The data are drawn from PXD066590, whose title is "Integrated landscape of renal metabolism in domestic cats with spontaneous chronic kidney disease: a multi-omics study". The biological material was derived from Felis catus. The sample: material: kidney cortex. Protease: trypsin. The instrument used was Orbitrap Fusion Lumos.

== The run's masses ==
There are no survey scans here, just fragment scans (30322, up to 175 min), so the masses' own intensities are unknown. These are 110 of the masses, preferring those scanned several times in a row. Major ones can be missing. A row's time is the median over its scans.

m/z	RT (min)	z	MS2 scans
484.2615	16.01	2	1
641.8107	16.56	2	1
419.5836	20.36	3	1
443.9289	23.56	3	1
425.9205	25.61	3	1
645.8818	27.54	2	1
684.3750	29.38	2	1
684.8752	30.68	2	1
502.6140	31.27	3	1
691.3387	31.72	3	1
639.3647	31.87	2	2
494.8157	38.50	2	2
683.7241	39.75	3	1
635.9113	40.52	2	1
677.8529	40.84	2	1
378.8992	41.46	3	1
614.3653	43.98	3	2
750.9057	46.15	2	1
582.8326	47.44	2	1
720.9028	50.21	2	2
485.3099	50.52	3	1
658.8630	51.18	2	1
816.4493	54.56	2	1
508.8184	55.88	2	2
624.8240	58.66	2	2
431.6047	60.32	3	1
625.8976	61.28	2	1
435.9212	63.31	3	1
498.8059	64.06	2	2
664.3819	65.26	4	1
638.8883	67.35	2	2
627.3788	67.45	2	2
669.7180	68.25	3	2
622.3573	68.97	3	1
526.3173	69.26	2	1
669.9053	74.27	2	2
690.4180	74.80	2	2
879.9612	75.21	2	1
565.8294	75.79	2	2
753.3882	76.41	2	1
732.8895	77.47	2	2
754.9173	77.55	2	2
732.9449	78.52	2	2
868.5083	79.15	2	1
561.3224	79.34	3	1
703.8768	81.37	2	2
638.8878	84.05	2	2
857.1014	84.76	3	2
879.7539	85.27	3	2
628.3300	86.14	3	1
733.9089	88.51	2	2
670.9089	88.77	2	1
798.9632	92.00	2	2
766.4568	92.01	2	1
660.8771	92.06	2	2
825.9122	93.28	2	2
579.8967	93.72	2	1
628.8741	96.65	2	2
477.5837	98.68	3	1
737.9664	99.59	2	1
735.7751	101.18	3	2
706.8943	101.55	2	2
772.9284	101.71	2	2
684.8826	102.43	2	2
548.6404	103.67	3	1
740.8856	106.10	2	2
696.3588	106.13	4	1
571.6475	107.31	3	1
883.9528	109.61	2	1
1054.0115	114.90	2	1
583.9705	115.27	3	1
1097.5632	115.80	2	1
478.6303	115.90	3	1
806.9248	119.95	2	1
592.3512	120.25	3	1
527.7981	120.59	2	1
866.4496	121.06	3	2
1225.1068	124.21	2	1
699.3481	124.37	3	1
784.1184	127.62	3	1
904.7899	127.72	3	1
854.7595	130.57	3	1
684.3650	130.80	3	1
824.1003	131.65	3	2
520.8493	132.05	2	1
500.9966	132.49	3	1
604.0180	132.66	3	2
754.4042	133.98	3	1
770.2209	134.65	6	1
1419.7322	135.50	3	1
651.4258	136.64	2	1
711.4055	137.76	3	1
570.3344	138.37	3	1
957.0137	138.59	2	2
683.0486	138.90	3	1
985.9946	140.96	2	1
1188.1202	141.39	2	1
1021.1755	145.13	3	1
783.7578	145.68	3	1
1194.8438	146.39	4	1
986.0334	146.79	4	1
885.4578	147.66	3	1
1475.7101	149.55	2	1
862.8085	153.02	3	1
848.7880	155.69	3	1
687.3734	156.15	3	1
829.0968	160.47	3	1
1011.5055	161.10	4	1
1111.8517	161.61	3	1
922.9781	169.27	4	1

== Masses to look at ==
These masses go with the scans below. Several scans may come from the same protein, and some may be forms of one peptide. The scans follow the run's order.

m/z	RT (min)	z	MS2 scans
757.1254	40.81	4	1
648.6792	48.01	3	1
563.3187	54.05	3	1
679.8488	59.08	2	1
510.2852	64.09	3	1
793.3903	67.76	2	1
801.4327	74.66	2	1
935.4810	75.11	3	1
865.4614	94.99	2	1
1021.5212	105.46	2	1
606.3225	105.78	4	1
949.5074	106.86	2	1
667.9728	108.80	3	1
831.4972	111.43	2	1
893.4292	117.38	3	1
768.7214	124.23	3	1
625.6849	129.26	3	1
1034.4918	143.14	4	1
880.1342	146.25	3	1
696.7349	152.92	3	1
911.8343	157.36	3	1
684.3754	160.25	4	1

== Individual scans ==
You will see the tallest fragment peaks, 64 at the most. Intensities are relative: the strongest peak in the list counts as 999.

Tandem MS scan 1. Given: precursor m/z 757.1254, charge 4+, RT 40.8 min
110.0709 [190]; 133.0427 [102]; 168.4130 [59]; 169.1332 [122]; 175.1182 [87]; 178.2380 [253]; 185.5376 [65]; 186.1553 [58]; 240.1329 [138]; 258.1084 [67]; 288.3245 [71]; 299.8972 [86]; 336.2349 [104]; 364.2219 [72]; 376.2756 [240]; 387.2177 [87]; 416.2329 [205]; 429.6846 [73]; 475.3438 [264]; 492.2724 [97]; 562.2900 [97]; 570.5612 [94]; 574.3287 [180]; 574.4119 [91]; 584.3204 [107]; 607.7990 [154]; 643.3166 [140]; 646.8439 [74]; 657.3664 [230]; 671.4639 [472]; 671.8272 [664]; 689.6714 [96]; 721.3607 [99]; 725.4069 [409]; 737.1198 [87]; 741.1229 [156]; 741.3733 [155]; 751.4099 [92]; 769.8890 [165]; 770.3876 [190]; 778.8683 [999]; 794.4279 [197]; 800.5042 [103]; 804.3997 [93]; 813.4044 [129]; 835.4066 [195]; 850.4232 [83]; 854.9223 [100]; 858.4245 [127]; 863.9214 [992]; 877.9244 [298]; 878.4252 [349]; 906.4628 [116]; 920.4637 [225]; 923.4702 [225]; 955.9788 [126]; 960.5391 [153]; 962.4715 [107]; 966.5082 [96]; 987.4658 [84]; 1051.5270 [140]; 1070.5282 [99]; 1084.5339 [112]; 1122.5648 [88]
Interpreted peaks: 110.0709 = imm(H); 133.0427 = imm(C(cam)); 175.1182 = y_1; 416.2329 = b_2; 492.2724 = b_8^2; 574.3287 = y_5; 584.3204 = b_10^2; 657.3664 = y_6-CH4SO; 721.3607 = y_6; 741.1229 = p-CH4SO^4; 741.3733 = p-CH4SO^4 iso1; 778.8683 = b_14^2; 794.4279 = y_7-CH4SO; 835.4066 = b_15^2; 854.9223 = b_16-H2O^2; 858.4245 = y_7; 863.9214 = b_16^2; 920.4637 = b_17^2; 923.4702 = y_8-CH4SO; 955.9788 = b_18^2; 966.5082 = b_8-NH3; 987.4658 = y_8; 1051.5270 = y_9-CH4SO; 1084.5339 = b_20^2; 1122.5648 = y_10-CH4SO
Suggested sequence: (tmt)-ADSRPGGLPSGGC(cam)DLGIAQEHM(ox)QAVTR (confidence 0.99)

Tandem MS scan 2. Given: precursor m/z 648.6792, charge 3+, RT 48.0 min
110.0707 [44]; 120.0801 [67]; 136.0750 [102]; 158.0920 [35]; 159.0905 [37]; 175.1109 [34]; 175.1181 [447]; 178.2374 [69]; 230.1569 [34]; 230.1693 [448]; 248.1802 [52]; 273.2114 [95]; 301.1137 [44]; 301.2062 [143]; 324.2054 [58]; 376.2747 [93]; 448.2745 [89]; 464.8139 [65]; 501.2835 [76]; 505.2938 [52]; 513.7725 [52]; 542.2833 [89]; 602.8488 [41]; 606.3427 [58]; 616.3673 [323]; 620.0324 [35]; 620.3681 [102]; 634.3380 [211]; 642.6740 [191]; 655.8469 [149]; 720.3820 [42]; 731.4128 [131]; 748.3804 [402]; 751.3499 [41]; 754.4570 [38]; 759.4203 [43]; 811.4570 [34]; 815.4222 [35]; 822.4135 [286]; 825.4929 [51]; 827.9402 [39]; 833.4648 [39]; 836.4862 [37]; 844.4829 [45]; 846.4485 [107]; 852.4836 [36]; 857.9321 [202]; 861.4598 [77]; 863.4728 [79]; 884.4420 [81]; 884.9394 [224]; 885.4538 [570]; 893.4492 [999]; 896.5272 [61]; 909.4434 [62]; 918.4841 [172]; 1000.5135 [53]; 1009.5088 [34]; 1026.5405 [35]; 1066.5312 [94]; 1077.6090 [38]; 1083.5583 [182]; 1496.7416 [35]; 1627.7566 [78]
Interpreted peaks: 120.0801 = imm(F); 136.0750 = imm(Y); 158.0920 = y_1-NH3; 175.1181 = y_1; 230.1693 = cleaved tag; 273.2114 = a_1; 301.1137 = int(GEN); 301.2062 = b_1; 324.2054 = y_3^2; 448.2745 = b_2; 505.2938 = b_3; 513.7725 = y_6^2; 542.2833 = y_7^2; 606.3427 = a_4; 634.3380 = b_4; 642.6740 = p-H2O^3; 655.8469 = y_9^2; 720.3820 = a_5; 748.3804 = b_5; 759.4203 = y_4-NH3; 822.4135 = y_12^2; 827.9402 = b_11^2; 833.4648 = a_6; 846.4485 = y_5-NH3; 861.4598 = b_6; 863.4728 = y_5; 885.4538 = b_12^2; 918.4841 = b_7; 1009.5088 = y_6-NH3; 1026.5405 = y_6; 1066.5312 = y_7-NH3; 1083.5583 = y_7; 1496.7416 = y_11
Suggested sequence: (tmt)-AFGENIGYSEK(tmt)DR (confidence 0.99)

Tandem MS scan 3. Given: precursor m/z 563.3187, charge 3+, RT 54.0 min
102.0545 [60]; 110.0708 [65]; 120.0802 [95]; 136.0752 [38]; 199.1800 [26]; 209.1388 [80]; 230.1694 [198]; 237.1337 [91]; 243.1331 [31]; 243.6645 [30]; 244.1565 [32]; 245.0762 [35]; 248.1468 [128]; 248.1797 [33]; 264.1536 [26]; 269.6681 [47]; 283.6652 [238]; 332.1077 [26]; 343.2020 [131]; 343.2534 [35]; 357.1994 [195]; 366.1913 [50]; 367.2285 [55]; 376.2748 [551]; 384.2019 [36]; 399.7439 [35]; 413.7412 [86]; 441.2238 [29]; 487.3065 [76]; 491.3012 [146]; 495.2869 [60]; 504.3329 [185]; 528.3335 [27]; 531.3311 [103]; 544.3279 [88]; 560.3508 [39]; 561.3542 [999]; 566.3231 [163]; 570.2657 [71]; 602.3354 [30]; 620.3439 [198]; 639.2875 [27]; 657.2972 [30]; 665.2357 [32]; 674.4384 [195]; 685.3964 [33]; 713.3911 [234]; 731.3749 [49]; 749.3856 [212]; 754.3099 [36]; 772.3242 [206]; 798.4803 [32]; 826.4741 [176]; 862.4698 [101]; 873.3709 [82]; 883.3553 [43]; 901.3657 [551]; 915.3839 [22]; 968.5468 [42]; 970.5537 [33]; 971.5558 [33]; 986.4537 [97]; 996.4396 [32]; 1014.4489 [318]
Interpreted peaks: 102.0545 = imm(E); 110.0708 = imm(H); 120.0802 = imm(F); 230.1694 = cleaved tag; 248.1468 = b_2^2; 283.6652 = b_3^2; 357.1994 = b_4^2; 366.1913 = y_4-H2O^2; 367.2285 = b_1; 376.2748 = y_1; 413.7412 = b_5^2; 491.3012 = y_2; 495.2869 = b_2; 566.3231 = b_3; 602.3354 = y_3-H2O; 620.3439 = y_3; 685.3964 = a_4; 713.3911 = b_4; 731.3749 = y_4-H2O; 749.3856 = y_4; 798.4803 = a_5; 826.4741 = b_5; 862.4698 = y_5
Suggested sequence: (tmt)-HQAFLLEEDK(tmt) (confidence 0.99)

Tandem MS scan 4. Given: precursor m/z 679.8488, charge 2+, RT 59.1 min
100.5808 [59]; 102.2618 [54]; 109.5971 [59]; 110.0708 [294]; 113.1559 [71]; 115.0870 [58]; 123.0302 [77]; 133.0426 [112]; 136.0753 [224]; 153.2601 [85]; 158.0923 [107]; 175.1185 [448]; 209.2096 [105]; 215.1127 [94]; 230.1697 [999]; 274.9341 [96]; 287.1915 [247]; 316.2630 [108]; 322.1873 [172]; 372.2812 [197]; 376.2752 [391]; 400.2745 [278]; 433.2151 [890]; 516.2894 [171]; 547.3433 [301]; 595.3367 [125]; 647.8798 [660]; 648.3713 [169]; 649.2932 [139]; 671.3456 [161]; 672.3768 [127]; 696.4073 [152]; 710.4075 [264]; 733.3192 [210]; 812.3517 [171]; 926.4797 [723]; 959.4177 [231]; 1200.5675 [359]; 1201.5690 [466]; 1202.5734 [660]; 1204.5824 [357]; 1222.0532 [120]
Interpreted peaks: 136.0753 = imm(Y); 158.0923 = y_1-NH3; 175.1185 = y_1; 215.1127 = y_2-NH3; 230.1697 = cleaved tag; 287.1915 = b_1; 372.2812 = a_2; 400.2745 = b_2; 433.2151 = y_4; 547.3433 = b_3; 649.2932 = y_6; 710.4075 = b_4; 812.3517 = y_7; 926.4797 = b_6; 959.4177 = y_8
Suggested sequence: (tmt)-GLFYTDSNGR (confidence 0.99)

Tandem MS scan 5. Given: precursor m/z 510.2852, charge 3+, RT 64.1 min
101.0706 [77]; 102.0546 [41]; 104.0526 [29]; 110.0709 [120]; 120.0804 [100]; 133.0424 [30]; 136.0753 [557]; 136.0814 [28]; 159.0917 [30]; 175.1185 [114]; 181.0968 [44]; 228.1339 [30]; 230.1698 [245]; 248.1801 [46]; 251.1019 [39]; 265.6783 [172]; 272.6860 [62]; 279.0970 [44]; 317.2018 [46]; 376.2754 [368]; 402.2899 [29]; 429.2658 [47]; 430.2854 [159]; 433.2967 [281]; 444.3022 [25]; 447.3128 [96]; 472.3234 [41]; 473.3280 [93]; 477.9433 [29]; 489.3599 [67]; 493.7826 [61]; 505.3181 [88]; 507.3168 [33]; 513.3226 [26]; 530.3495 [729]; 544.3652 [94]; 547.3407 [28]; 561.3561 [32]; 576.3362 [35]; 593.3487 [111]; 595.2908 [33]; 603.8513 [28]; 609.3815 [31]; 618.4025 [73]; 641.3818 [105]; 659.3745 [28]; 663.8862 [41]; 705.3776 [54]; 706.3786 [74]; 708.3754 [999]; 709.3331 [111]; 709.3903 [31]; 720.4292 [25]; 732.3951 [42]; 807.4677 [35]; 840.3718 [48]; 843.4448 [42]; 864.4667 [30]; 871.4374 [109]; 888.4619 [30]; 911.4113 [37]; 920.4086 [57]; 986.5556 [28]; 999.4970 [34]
Interpreted peaks: 101.0706 = imm(Q); 136.0753 = imm(Y); 230.1698 = cleaved tag; 251.1019 = int(YD-CO); 265.6783 = y_3^2; 279.0970 = int(YD); 317.2018 = b_1; 376.2754 = y_1; 402.2899 = a_2; 430.2854 = b_2; 433.2967 = y_2; 513.3226 = y_3-NH3; 530.3495 = y_3; 593.3487 = b_3; 641.3818 = y_4-NH3; 708.3754 = b_4; 709.3903 = b_4 iso1; 843.4448 = a_5; 871.4374 = b_5; 999.4970 = b_6
Suggested sequence: (tmt)-SIYDYQPGK(tmt) (confidence 0.99)

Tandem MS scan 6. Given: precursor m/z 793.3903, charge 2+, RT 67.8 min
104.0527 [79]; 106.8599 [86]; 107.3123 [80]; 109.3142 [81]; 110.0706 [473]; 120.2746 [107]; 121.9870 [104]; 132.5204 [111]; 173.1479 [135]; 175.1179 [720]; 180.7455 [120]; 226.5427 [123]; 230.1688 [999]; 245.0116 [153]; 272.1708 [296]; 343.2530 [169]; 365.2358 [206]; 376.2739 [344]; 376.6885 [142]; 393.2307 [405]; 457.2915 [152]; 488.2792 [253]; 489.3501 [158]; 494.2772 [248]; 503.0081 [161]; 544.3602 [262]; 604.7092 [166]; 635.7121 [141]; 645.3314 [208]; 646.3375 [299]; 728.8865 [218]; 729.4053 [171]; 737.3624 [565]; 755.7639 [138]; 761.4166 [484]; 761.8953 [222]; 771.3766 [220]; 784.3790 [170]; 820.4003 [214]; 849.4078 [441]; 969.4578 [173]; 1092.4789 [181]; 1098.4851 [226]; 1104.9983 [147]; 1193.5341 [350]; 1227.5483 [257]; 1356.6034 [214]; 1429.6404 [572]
Interpreted peaks: 104.0527 = imm(M); 175.1179 = y_1; 230.1688 = cleaved tag; 365.2358 = a_1; 393.2307 = b_1; 488.2792 = y_4; 494.2772 = b_2; 737.3624 = b_4; 784.3790 = p-H2O^2; 820.4003 = b_5-H2O; 849.4078 = y_7; 1098.4851 = b_7; 1193.5341 = y_10
Suggested sequence: (tmt)-YTQDTMEEALR (confidence 0.99)

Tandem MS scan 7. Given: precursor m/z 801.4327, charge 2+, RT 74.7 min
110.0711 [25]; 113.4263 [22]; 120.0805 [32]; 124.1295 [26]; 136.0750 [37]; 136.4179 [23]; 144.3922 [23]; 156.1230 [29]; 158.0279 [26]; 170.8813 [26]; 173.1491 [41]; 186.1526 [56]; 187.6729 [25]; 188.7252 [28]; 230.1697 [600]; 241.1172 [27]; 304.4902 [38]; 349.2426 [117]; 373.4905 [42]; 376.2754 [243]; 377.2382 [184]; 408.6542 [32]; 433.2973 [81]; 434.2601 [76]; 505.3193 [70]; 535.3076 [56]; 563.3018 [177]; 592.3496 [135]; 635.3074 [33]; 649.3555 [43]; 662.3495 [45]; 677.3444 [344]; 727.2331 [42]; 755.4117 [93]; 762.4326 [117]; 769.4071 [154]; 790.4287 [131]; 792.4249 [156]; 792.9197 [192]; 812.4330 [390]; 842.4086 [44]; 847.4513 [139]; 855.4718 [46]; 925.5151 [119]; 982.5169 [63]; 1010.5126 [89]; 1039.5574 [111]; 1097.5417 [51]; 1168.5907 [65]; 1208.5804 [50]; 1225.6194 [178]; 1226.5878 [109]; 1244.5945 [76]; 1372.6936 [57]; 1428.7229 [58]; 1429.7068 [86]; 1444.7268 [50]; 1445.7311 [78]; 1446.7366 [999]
Interpreted peaks: 120.0805 = imm(F); 136.0750 = imm(Y); 230.1697 = cleaved tag; 349.2426 = a_1; 376.2754 = y_1; 377.2382 = b_1; 434.2601 = b_2; 505.3193 = y_2; 535.3076 = a_3; 563.3018 = b_3; 592.3496 = y_3; 649.3555 = a_4; 677.3444 = b_4; 755.4117 = y_4; 762.4326 = a_5; 790.4287 = b_5; 792.4249 = p-H2O^2; 792.9197 = p-NH3^2; 812.4330 = y_5; 847.4513 = b_6; 925.5151 = y_6; 982.5169 = a_7; 1010.5126 = b_7; 1039.5574 = y_7; 1097.5417 = b_8; 1208.5804 = b_9-H2O; 1225.6194 = y_9; 1226.5878 = b_9
Suggested sequence: (tmt)-FGENIGYSEK(tmt) (confidence 0.99)

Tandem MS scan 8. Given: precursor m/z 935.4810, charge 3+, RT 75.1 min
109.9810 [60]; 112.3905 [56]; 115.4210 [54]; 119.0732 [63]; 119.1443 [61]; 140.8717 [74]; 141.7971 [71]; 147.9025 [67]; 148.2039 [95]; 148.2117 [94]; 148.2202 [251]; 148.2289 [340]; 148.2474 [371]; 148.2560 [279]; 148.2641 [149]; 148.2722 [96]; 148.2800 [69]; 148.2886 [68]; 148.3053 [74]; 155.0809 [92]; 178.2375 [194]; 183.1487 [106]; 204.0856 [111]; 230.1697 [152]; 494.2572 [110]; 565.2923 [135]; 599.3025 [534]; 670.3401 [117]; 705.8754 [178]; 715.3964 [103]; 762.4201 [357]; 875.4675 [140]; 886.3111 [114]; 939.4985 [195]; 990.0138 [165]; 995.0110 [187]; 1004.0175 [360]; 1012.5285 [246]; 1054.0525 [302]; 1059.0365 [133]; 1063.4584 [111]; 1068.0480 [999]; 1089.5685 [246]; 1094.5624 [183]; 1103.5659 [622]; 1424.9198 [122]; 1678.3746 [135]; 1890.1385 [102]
Interpreted peaks: 155.0809 = int(PG); 230.1697 = cleaved tag; 494.2572 = int(PGPLE); 565.2923 = b_7^2; 599.3025 = y_6; 670.3401 = y_7; 705.8754 = b_10^2; 762.4201 = b_11^2; 875.4675 = b_13^2; 939.4985 = b_14^2; 995.0110 = b_15-H2O^2; 1004.0175 = b_15^2; 1059.0365 = b_16-H2O^2; 1068.0480 = b_16^2; 1094.5624 = b_17-H2O^2; 1103.5659 = b_17^2
Suggested sequence: EK(tmt)ENQDRPLALPEQEQAPGPLES (confidence 0.90)

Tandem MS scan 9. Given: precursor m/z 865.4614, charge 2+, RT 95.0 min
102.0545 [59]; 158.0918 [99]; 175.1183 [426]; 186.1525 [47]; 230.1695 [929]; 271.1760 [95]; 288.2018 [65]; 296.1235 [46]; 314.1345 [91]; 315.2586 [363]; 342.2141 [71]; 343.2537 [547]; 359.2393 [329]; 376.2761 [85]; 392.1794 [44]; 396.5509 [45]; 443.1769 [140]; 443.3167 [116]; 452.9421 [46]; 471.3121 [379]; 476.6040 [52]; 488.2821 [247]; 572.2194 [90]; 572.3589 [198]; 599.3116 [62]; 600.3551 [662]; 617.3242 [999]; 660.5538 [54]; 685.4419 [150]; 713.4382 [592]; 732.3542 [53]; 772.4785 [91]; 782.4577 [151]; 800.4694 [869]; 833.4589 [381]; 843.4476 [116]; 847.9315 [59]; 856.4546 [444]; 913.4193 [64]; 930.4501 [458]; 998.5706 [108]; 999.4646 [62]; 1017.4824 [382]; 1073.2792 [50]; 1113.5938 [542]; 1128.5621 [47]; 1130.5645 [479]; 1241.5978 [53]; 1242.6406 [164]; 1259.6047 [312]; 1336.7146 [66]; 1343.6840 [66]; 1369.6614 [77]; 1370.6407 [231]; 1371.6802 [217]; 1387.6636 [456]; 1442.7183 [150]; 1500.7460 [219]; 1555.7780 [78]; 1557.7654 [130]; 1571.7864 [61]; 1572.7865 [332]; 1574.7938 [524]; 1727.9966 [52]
Interpreted peaks: 102.0545 = imm(E); 158.0918 = y_1-NH3; 175.1183 = y_1; 230.1695 = cleaved tag; 271.1760 = y_2-NH3; 288.2018 = y_2; 296.1235 = int(PTD-H2O); 314.1345 = int(PTD); 315.2586 = a_1; 342.2141 = y_3-NH3; 343.2537 = b_1; 359.2393 = y_3; 443.1769 = int(PTDE); 443.3167 = a_2; 471.3121 = b_2; 488.2821 = y_4; 572.2194 = int(PTDEE); 572.3589 = a_3; 599.3116 = y_5-H2O; 600.3551 = b_3; 617.3242 = y_5; 685.4419 = a_4; 713.4382 = b_4; 732.3542 = y_6; 772.4785 = a_5; 782.4577 = b_5-H2O; 800.4694 = b_5; 856.4546 = p-H2O^2; 913.4193 = y_8-NH3; 930.4501 = y_8; 998.5706 = b_7; 999.4646 = y_9-H2O; 1017.4824 = y_9; 1113.5938 = b_8; 1130.5645 = y_10; 1241.5978 = y_11-H2O; 1242.6406 = b_9; 1259.6047 = y_11; 1343.6840 = a_10; 1369.6614 = y_12-H2O; 1370.6407 = y_12-NH3; 1371.6802 = b_10; 1387.6636 = y_12; 1442.7183 = b_11
Suggested sequence: (tmt)-LQELSPTDEEALR (confidence 0.99)

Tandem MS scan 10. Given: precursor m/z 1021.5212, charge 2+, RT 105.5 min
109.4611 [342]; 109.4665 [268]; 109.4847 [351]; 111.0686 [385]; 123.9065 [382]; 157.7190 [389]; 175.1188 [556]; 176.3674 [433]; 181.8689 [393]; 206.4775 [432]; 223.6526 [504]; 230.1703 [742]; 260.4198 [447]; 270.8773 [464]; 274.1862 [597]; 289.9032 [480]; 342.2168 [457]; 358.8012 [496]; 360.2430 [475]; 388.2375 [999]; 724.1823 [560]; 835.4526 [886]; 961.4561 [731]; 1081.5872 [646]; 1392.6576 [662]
Interpreted peaks: 175.1188 = y_1; 230.1703 = cleaved tag; 274.1862 = y_2; 360.2430 = a_2; 388.2375 = b_2; 835.4526 = b_6; 961.4561 = y_9; 1081.5872 = b_8; 1392.6576 = y_13
Suggested sequence: (tmt)-ASVYGQFVAGETAEEVR (confidence 0.90)

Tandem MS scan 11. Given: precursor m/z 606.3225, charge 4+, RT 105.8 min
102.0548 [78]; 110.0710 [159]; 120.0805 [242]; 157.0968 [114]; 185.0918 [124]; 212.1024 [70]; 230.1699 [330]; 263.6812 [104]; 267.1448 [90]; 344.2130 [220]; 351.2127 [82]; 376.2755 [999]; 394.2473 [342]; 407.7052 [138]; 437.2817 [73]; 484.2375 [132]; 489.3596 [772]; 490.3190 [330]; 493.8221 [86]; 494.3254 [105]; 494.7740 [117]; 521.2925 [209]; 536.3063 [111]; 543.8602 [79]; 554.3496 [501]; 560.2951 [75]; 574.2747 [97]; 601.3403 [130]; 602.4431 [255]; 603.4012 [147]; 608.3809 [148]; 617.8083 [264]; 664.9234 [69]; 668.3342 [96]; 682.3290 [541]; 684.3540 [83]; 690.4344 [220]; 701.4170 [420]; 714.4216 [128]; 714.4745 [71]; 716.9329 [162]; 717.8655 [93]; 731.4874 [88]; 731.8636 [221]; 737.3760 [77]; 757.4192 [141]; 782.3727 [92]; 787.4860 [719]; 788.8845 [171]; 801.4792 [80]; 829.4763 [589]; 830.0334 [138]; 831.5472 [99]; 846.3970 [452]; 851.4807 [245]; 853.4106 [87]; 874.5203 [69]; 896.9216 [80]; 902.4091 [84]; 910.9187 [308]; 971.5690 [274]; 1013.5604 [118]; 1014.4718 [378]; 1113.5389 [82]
Interpreted peaks: 102.0548 = imm(E); 120.0805 = imm(F); 230.1699 = cleaved tag; 376.2755 = y_1; 489.3596 = y_2; 603.4012 = y_3; 714.4216 = y_4-NH3; 731.4874 = y_4
Suggested sequence: (tmt)-FEPSSQMIEVQEGQNLK(tmt) (confidence 0.90)

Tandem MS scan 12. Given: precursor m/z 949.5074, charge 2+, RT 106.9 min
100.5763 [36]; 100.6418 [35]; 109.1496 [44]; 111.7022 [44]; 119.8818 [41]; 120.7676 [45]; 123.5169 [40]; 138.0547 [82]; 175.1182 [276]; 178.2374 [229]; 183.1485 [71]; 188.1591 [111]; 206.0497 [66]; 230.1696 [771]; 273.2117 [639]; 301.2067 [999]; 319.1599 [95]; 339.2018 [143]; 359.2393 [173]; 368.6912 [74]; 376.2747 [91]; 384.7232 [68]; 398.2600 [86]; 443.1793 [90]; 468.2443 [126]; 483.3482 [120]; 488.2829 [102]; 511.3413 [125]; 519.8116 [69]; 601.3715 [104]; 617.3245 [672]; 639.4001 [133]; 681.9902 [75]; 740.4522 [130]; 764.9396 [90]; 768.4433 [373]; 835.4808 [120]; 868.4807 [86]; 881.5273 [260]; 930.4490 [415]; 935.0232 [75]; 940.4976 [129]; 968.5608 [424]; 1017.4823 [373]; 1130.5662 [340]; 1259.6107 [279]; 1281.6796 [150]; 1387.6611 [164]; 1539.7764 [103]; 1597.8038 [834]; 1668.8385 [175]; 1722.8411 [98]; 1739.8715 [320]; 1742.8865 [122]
Against scan 9, the neutral mass is about 168.09 Da heavier. Shared peaks include scan 9's y_3, y_4, y_5, y_8, y_9, y_10, y_11 and y_12. Shifted by that mass: scan 9's b_1 to 511.3413 (b_3 here), b_2 to 639.4001 (b_4 here), b_3 to 768.4433 (b_5 here), b_4 to 881.5273 (b_6 here), b_5 to 968.5608 (b_7 here).
Interpreted peaks: 175.1182 = y_1; 230.1696 = cleaved tag; 273.2117 = a_1; 301.2067 = b_1; 339.2018 = int(PLQ); 359.2393 = y_3; 398.2600 = b_2; 443.1793 = int(PTDE); 468.2443 = int(PLQE); 483.3482 = a_3; 488.2829 = y_4; 511.3413 = b_3; 617.3245 = y_5; 639.4001 = b_4; 740.4522 = a_5; 768.4433 = b_5; 881.5273 = b_6; 930.4490 = y_8; 940.4976 = p-H2O^2; 968.5608 = b_7; 1017.4823 = y_9; 1130.5662 = y_10; 1259.6107 = y_11; 1281.6796 = b_10; 1387.6611 = y_12; 1539.7764 = b_12; 1597.8038 = y_14
Suggested sequence: (tmt)-APLQELSPTDEEALR (confidence 0.99)

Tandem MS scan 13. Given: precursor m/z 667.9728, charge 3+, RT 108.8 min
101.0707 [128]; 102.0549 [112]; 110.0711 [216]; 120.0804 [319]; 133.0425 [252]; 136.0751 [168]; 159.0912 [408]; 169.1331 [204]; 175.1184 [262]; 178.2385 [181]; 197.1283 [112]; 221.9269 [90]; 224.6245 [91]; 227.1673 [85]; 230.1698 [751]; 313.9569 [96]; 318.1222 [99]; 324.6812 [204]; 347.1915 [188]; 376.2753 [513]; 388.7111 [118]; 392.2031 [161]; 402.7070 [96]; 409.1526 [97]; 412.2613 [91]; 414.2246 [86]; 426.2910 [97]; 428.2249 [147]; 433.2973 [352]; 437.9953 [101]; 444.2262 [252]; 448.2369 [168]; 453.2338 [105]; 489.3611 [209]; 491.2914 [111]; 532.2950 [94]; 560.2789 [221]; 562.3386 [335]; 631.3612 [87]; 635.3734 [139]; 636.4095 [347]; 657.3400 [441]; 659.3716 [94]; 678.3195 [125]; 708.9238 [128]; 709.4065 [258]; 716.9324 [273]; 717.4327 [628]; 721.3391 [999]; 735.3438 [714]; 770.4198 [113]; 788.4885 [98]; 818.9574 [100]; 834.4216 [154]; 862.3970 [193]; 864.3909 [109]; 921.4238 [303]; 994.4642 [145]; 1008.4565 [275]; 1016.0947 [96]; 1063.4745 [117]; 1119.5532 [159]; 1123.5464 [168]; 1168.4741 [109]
Interpreted peaks: 102.0549 = imm(E); 133.0425 = imm(C(cam)); 159.0912 = imm(W); 175.1184 = y_1; 230.1698 = cleaved tag; 318.1222 = y_2-NH3; 448.2369 = b_2; 657.3400 = b_5-CH4SO; 678.3195 = y_5; 721.3391 = b_5; 735.3438 = y_6; 770.4198 = b_6-CH4SO; 834.4216 = b_6; 921.4238 = y_7; 994.4642 = b_7; 1008.4565 = y_8; 1063.4745 = b_8-H2O; 1168.4741 = y_9
Suggested sequence: (tmt)-AM(ox)ASDLC(cam)SWGTELC(cam)R (confidence 0.99)

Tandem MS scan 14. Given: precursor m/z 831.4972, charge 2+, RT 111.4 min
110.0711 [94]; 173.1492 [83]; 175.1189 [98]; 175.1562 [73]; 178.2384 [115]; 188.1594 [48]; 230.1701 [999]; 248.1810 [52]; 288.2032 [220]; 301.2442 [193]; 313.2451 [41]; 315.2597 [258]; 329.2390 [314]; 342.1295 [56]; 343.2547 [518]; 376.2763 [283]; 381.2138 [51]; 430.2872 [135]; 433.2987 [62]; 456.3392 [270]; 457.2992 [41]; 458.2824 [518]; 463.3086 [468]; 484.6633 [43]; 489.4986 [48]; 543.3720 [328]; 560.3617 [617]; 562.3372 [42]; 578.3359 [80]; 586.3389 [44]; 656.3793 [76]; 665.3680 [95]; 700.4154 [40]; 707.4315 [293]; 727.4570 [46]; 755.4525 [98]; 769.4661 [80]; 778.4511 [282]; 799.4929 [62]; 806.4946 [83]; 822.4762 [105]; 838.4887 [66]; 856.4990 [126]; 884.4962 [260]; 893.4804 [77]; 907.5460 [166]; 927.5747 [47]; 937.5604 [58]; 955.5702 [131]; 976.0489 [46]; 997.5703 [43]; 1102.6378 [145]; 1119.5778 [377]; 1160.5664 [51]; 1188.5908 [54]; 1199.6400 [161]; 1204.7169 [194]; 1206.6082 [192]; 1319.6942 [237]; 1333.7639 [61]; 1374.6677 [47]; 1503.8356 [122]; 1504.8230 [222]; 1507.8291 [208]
Interpreted peaks: 230.1701 = cleaved tag; 301.2442 = a_1; 329.2390 = b_1; 376.2763 = y_1; 430.2872 = a_2; 458.2824 = b_2; 463.3086 = y_2; 560.3617 = y_3; 656.3793 = b_4; 707.4315 = y_4; 727.4570 = a_5; 755.4525 = b_5; 806.4946 = y_5; 838.4887 = b_6-H2O; 856.4990 = b_6; 907.5460 = y_6; 927.5747 = a_7; 937.5604 = b_7-H2O; 955.5702 = b_7; 1102.6378 = b_8; 1204.7169 = y_9; 1333.7639 = y_10
Suggested sequence: (tmt)-VEPTVTVFPSK(tmt) (confidence 0.99)

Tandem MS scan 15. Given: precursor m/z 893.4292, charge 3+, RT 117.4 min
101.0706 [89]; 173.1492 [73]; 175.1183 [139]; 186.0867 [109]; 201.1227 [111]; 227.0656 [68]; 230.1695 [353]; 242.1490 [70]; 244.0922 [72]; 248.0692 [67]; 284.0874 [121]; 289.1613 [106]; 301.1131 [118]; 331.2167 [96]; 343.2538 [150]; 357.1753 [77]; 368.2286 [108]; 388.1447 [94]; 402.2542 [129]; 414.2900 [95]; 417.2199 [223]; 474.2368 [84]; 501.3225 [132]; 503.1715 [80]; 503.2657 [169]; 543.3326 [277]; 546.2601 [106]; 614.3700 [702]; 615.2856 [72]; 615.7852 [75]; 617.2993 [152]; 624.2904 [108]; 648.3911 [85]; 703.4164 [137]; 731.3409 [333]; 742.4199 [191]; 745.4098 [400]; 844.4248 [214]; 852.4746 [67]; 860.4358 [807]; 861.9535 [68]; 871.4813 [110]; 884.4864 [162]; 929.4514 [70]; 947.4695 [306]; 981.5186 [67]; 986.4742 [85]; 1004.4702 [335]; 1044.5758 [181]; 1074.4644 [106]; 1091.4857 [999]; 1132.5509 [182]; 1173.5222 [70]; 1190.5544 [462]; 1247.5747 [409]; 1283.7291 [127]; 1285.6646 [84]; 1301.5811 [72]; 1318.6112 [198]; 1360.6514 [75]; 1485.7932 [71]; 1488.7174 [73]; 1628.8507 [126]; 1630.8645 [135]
Interpreted peaks: 101.0706 = imm(Q); 175.1183 = y_1; 186.0867 = int(GQ); 230.1695 = cleaved tag; 242.1490 = int(LQ); 244.0922 = int(QD); 248.0692 = int(SC(cam)); 289.1613 = y_2; 301.1131 = int(GQD); 343.2538 = b_1; 357.1753 = int(QDL); 388.1447 = int(DSGQ); 414.2900 = b_2; 417.2199 = y_3; 543.3326 = b_3; 546.2601 = y_4; 614.3700 = b_4; 617.2993 = y_5; 731.3409 = y_6; 745.4098 = b_5; 844.4248 = y_7; 860.4358 = b_6; 929.4514 = b_7-H2O; 947.4695 = b_7; 986.4742 = b_8-H2O; 1074.4644 = y_9-NH3; 1091.4857 = y_9; 1132.5509 = b_9; 1173.5222 = y_10-NH3; 1190.5544 = y_10; 1247.5747 = b_10; 1301.5811 = y_11-NH3; 1318.6112 = y_11; 1360.6514 = b_11; 1488.7174 = b_12
Suggested sequence: (tmt)-LAEAMDSGQDLQVSC(cam)LNAEQNR (confidence 0.99)

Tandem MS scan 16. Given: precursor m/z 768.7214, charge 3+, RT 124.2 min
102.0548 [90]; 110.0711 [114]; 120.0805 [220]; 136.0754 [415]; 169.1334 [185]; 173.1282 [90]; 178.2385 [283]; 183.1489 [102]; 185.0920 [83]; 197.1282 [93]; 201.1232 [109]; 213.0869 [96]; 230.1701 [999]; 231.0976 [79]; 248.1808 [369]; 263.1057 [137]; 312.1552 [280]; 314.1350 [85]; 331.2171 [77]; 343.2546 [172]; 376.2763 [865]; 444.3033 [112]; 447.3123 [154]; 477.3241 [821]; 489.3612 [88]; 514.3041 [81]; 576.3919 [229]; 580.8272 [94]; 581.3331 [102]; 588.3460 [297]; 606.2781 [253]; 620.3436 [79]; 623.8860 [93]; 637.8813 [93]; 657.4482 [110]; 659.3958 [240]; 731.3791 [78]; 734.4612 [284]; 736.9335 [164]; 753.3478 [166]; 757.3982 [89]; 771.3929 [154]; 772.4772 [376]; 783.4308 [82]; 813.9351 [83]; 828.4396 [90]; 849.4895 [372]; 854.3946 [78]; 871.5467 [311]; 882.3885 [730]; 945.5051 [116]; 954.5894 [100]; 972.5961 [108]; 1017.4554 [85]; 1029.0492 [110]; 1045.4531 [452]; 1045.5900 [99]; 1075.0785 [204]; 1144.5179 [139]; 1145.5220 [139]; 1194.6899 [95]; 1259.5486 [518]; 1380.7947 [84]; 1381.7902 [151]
Interpreted peaks: 102.0548 = imm(E); 120.0805 = imm(F); 136.0754 = imm(Y); 169.1334 = int(PV-CO); 173.1282 = int(TV-CO); 185.0920 = int(DP-CO); 197.1282 = int(PV); 201.1232 = int(TV); 213.0869 = int(DP); 230.1701 = cleaved tag; 312.1552 = int(VDP); 331.2171 = b_1; 376.2763 = y_1; 477.3241 = y_2; 514.3041 = y_8-H2O^2; 576.3919 = y_3; 580.8272 = y_9^2; 581.3331 = y_9^2 iso1; 606.2781 = b_3; 734.4612 = y_5; 753.3478 = b_4; 849.4895 = y_6; 854.3946 = a_5; 882.3885 = b_5; 1017.4554 = a_6; 1045.4531 = b_6; 1144.5179 = b_7; 1145.5220 = b_7 iso1; 1259.5486 = b_8
Suggested sequence: (tmt)-TDC(cam)FEYVDPVDGTVTK(tmt) (confidence 0.99)

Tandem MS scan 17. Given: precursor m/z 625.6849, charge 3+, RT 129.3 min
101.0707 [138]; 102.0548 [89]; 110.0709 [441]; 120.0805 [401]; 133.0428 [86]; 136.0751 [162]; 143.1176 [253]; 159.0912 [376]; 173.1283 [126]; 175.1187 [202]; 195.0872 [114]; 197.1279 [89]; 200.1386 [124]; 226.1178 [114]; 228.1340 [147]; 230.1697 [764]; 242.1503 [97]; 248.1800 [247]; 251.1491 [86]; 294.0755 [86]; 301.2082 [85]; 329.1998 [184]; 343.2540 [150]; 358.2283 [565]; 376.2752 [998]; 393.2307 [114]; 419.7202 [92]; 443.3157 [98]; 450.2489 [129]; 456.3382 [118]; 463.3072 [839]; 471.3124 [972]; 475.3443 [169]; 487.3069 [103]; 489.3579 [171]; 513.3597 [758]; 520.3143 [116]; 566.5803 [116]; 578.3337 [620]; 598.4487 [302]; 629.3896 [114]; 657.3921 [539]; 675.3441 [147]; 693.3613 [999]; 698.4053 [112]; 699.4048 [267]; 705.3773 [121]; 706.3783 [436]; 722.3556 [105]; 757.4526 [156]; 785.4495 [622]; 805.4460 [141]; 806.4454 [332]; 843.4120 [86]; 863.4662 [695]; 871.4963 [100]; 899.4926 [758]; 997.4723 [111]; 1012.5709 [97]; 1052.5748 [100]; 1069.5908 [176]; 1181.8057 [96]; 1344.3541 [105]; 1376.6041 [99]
Interpreted peaks: 101.0707 = imm(Q); 159.0912 = imm(W); 200.1386 = int(NL-CO); 228.1340 = int(NL); 230.1697 = cleaved tag; 358.2283 = b_1; 376.2752 = y_1; 443.3157 = a_2; 463.3072 = y_2; 471.3124 = b_2; 578.3337 = y_3; 657.3921 = b_3; 675.3441 = y_4-H2O; 693.3613 = y_4; 757.4526 = a_4; 785.4495 = b_4; 806.4454 = y_5; 863.4662 = y_6; 871.4963 = a_5; 899.4926 = b_5; 1012.5709 = b_6; 1052.5748 = b_7-NH3; 1069.5908 = b_7
Suggested sequence: (tmt)-QIWQNLGLDDSK(tmt) (confidence 0.99)

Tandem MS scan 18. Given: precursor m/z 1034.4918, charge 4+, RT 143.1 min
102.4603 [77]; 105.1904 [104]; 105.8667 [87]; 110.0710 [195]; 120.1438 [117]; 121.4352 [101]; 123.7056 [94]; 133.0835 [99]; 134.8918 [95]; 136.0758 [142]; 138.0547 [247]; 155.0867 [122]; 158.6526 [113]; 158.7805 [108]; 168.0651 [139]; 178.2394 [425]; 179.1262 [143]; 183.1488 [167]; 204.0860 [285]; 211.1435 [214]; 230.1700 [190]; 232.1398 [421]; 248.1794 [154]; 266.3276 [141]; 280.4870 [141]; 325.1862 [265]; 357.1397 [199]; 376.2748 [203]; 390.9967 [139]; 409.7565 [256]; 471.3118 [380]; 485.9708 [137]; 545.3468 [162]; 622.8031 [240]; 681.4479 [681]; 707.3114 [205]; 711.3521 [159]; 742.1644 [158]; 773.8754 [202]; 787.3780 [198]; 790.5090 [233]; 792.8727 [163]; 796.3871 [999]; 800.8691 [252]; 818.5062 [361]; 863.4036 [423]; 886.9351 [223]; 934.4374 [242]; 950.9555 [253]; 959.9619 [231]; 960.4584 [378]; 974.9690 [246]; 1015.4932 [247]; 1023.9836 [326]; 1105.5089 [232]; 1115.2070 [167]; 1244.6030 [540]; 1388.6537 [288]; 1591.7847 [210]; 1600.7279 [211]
Interpreted peaks: 110.0710 = imm(H); 136.0758 = imm(Y); 183.1488 = int(PL-CO); 211.1435 = int(PL); 230.1700 = cleaved tag; 232.1398 = y_2; 325.1862 = int(PLN); 357.1397 = int(PN(deam)GS); 409.7565 = b_6^2; 471.3118 = b_3; 622.8031 = y_13^2; 681.4479 = b_5; 707.3114 = y_6; 787.3780 = b_13-H2O^2; 790.5090 = a_6; 796.3871 = b_13^2; 800.8691 = y_17^2; 818.5062 = b_6; 863.4036 = y_8; 934.4374 = y_9; 950.9555 = b_16-H2O^2; 959.9619 = b_16^2; 960.4584 = b_16^2 iso1; 1015.4932 = y_10-H2O; 1023.9836 = b_17^2; 1105.5089 = b_18^2; 1244.6030 = y_13; 1388.6537 = y_15; 1600.7279 = y_17
Suggested sequence: (tmt)-GLAPLHWADDDGNPTEQYPLNPN(deam)GSPGGVAGVC(cam)SLDGR isolated at M+1 (confidence 0.90)

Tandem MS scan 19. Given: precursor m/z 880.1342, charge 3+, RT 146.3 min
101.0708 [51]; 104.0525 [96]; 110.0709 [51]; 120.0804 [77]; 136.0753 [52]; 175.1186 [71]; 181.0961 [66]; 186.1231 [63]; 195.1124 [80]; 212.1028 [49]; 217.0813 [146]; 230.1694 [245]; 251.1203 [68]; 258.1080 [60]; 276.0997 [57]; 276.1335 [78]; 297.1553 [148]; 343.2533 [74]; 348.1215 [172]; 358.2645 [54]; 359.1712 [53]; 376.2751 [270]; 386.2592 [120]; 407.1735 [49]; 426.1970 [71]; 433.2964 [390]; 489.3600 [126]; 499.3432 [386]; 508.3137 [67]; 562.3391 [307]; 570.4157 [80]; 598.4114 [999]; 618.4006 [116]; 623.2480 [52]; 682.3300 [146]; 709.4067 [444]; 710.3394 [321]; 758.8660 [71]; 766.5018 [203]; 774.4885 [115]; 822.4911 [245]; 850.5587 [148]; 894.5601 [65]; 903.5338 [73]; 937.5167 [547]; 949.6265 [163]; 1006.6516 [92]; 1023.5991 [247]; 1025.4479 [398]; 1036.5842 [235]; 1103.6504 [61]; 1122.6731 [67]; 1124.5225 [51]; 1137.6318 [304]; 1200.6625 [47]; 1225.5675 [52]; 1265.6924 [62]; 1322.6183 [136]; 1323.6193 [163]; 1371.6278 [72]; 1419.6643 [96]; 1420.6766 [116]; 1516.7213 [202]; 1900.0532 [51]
Interpreted peaks: 101.0708 = imm(Q); 104.0525 = imm(M); 136.0753 = imm(Y); 175.1186 = y_1; 230.1694 = cleaved tag; 297.1553 = int(PAQ); 358.2645 = a_2; 386.2592 = b_2; 426.1970 = int(PAQE); 499.3432 = b_3; 570.4157 = a_4; 598.4114 = b_4; 682.3300 = y_5; 710.3394 = y_12^2; 758.8660 = y_13^2; 766.5018 = b_6; 894.5601 = b_7; 1023.5991 = b_8; 1025.4479 = y_8; 1122.6731 = b_9; 1124.5225 = y_9; 1225.5675 = y_10; 1322.6183 = y_11; 1323.6193 = y_11 iso1; 1419.6643 = y_12; 1420.6766 = y_12 iso1; 1516.7213 = y_13
Suggested sequence: (tmt)-GVIVPAQEVPPPTVPMDYSWAR (confidence 0.99)

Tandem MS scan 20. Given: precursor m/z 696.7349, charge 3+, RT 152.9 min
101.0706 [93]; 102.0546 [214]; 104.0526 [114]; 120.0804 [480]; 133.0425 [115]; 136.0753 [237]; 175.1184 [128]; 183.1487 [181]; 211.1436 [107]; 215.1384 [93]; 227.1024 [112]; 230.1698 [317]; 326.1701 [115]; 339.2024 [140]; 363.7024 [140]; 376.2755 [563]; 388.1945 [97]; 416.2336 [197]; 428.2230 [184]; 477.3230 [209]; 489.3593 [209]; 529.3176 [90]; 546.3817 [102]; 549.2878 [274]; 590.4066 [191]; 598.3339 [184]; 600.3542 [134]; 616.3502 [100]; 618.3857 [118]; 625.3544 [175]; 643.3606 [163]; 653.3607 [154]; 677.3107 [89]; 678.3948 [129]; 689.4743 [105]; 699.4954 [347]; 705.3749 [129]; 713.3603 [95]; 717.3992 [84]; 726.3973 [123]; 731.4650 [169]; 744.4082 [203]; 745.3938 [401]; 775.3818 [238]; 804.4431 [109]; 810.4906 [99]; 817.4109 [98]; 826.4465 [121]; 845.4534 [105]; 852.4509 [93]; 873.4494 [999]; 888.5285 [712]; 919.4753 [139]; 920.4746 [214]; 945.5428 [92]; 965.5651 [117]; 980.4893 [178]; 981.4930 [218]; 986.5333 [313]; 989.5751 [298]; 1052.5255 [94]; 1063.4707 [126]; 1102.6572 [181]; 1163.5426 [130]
Interpreted peaks: 101.0706 = imm(Q); 102.0546 = imm(E); 136.0753 = imm(Y); 175.1184 = y_1; 230.1698 = cleaved tag; 339.2024 = int(PLQ); 416.2336 = b_2; 529.3176 = b_3; 625.3544 = b_5-H2O; 643.3606 = b_5; 678.3948 = y_5; 726.3973 = b_6-H2O; 744.4082 = b_6; 845.4534 = a_7; 873.4494 = b_7; 888.5285 = y_7; 986.5333 = b_8; 989.5751 = y_8; 1102.6572 = y_9
Suggested sequence: (tmt)-ADLGGTEILTPLQVIYR (confidence 0.99)
Likely interfering peptide: (tmt)-FGDPEC(cam)QVILPLLK(tmt) [z=3] - 376.2755 = y_1; 489.3593 = y_2; 549.2878 = b_3; 699.4954 = y_4; 775.3818 = b_5; 1063.4707 = b_7

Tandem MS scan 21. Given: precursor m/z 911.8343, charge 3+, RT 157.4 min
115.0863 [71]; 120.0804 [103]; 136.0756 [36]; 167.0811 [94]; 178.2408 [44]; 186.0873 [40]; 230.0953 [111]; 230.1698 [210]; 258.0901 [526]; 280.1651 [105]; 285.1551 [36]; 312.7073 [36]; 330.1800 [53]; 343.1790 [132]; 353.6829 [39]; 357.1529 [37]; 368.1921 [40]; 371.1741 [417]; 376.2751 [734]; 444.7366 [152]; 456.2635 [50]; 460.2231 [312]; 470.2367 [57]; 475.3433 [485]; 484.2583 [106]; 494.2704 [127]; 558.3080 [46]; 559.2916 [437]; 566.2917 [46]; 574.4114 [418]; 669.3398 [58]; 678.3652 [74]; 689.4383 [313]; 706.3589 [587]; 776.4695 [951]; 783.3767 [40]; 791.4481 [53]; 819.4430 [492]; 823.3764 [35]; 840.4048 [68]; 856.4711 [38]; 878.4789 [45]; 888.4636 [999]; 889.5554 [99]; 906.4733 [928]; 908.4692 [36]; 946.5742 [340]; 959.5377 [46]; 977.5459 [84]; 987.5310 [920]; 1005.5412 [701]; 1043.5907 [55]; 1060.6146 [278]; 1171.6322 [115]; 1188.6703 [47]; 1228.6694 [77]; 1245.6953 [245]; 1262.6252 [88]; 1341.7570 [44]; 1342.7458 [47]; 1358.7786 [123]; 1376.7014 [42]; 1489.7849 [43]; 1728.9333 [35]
Interpreted peaks: 120.0804 = imm(F); 186.0873 = int(GQ); 230.0953 = int(PC(cam)-CO); 230.1698 = cleaved tag; 258.0901 = int(PC(cam)); 285.1551 = int(NGI); 357.1529 = int(VPC(cam)); 371.1741 = int(PC(cam)I); 376.2751 = y_1; 460.2231 = b_2; 470.2367 = int(VPC(cam)I); 475.3433 = y_2; 484.2583 = int(PC(cam)IL); 559.2916 = b_3; 574.4114 = y_3; 669.3398 = int(PC(cam)ILGQ); 678.3652 = a_4; 689.4383 = y_4; 706.3589 = b_4; 776.4695 = y_5; 791.4481 = a_5; 819.4430 = b_5; 856.4711 = y_14-NH3^2; 878.4789 = a_6; 888.4636 = b_6-H2O; 889.5554 = y_6; 906.4733 = b_6; 946.5742 = y_7; 977.5459 = a_7; 987.5310 = b_7-H2O; 1005.5412 = b_7; 1043.5907 = y_8-NH3; 1060.6146 = y_8; 1188.6703 = y_9; 1228.6694 = y_10-NH3; 1245.6953 = y_10; 1262.6252 = b_9; 1341.7570 = y_11-NH3; 1342.7458 = y_11-NH3 iso1; 1358.7786 = y_11; 1728.9333 = y_14
Suggested sequence: (tmt)-DDVFLSVPC(cam)ILGQNGISDVVK(tmt) (confidence 0.99)

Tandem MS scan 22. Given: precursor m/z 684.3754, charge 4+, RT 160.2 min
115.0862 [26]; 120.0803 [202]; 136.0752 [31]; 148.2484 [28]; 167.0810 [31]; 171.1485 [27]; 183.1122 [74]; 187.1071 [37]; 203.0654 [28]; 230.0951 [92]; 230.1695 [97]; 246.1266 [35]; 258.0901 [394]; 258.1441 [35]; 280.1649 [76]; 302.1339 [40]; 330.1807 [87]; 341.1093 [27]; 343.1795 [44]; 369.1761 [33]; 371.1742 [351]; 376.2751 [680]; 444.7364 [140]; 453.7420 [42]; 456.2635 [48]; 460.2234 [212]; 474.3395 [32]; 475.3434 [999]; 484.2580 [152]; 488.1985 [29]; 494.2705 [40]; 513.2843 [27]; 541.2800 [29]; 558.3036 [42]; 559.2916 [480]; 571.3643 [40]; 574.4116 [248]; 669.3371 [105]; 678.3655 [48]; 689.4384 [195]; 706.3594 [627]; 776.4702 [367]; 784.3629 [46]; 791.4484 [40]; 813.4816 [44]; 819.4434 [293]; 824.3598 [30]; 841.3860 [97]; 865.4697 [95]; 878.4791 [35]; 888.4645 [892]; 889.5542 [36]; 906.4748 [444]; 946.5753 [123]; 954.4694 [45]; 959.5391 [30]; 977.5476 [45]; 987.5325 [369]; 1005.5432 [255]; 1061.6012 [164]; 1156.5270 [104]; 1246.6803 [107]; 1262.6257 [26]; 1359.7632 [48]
Relative to scan 21, this peptide measures about 0.99 Da heavier. The peaks in common include scan 21's b_9, y_1, y_2, y_3, y_4, y_5, y_6 and y_7. Shifted by that mass: that scan's y_8 to 1061.6012, y_10 to 1246.6803, y_11 to 1359.7632.
Interpreted peaks: 120.0803 = imm(F); 187.1071 = int(SV); 203.0654 = int(SD); 230.0951 = int(PC(cam)-CO); 230.1695 = cleaved tag; 258.0901 = int(PC(cam)); 258.1441 = int(GIS); 302.1339 = int(SDV); 371.1742 = int(PC(cam)I); 376.2751 = y_1; 460.2234 = b_2; 475.3434 = y_2; 484.2580 = int(PC(cam)IL); 541.2800 = b_3-H2O; 559.2916 = b_3; 574.4116 = y_3; 669.3371 = int(PC(cam)ILGQ); 678.3655 = a_4; 689.4384 = y_4; 706.3594 = b_4; 776.4702 = y_5; 791.4484 = a_5; 819.4434 = b_5; 865.4697 = y_14^2; 878.4791 = a_6; 888.4645 = b_6-H2O; 889.5542 = y_6; 906.4748 = b_6; 946.5753 = y_7; 977.5476 = a_7; 987.5325 = b_7-H2O; 1005.5432 = b_7; 1061.6012 = y_8; 1246.6803 = y_10; 1262.6257 = b_9; 1359.7632 = y_11
Suggested sequence: (tmt)-DDVFLSVPC(cam)ILGQN(deam)GISDVVK(tmt) (confidence 0.98)

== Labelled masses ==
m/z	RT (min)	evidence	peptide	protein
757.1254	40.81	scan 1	(tmt)-ADSRPGGLPSGGC(cam)DLGIAQEHM(ox)QAVTR	ATP6V1B1
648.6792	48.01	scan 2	(tmt)-AFGENIGYSEK(tmt)DR	ATP1B1
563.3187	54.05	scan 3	(tmt)-HQAFLLEEDK(tmt)	VWA5A
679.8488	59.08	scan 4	(tmt)-GLFYTDSNGR	MAN2B1
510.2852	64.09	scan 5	(tmt)-SIYDYQPGK(tmt)	SORBS1
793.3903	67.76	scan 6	(tmt)-YTQDTMEEALR	VWA5A
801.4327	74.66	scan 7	(tmt)-FGENIGYSEK(tmt)	ATP1B1
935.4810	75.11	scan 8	EK(tmt)ENQDRPLALPEQEQAPGPLES	APOA4
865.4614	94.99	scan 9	(tmt)-LQELSPTDEEALR	HOGA1
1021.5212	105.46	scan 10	(tmt)-ASVYGQFVAGETAEEVR	PRODH2
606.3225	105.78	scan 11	(tmt)-FEPSSQMIEVQEGQNLK(tmt)	Prealbumin-like fold domain-containing protein (A0ABI7XG29)
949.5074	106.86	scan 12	(tmt)-APLQELSPTDEEALR	HOGA1
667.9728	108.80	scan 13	(tmt)-AM(ox)ASDLC(cam)SWGTELC(cam)R	ACOX2
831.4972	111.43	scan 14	(tmt)-VEPTVTVFPSK(tmt)	HLA-DRB1
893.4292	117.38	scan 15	(tmt)-LAEAMDSGQDLQVSC(cam)LNAEQNR	PRODH2
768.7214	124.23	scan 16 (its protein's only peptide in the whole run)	(tmt)-TDC(cam)FEYVDPVDGTVTK(tmt)	PGM5 (rests on one peptide)
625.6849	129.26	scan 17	(tmt)-QIWQNLGLDDSK(tmt)	AARS1
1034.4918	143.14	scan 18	(tmt)-GLAPLHWADDDGNPTEQYPLNPN(deam)GSPGGVAGVC(cam)SLDGR isolated at M+1	PFAS
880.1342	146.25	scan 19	(tmt)-GVIVPAQEVPPPTVPMDYSWAR	ACLY
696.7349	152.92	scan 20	(tmt)-ADLGGTEILTPLQVIYR	VWA5A
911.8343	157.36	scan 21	(tmt)-DDVFLSVPC(cam)ILGQNGISDVVK(tmt)	LDHA
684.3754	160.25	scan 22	(tmt)-DDVFLSVPC(cam)ILGQN(deam)GISDVVK(tmt)	LDHA

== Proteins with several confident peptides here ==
- Scans 2 and 7: 2 peptides of Sodium/potassium-transporting ATPase subunit beta (ATP1B1, A0ABI7W9M3). These scans cover residues 278-290 of its 303 residues.
- Scans 3, 6 and 20: 3 peptides of von Willebrand factor A domain containing 5A (VWA5A, A0ABI7Z450). These scans cover residues 95-104, 345-355 and 362-378 of its 790 residues.
- Scans 9 and 12: 2 peptides of 4-hydroxy-2-oxoglutarate aldolase 1 (HOGA1, A0ABI7Y8B5). These scans cover residues 141-155 of its 164 residues.
- Scans 10 and 15: 2 peptides of Proline dehydrogenase (PRODH2, A0ABI7WY15). These scans cover residues 79-95 and 192-213 of its 461 residues.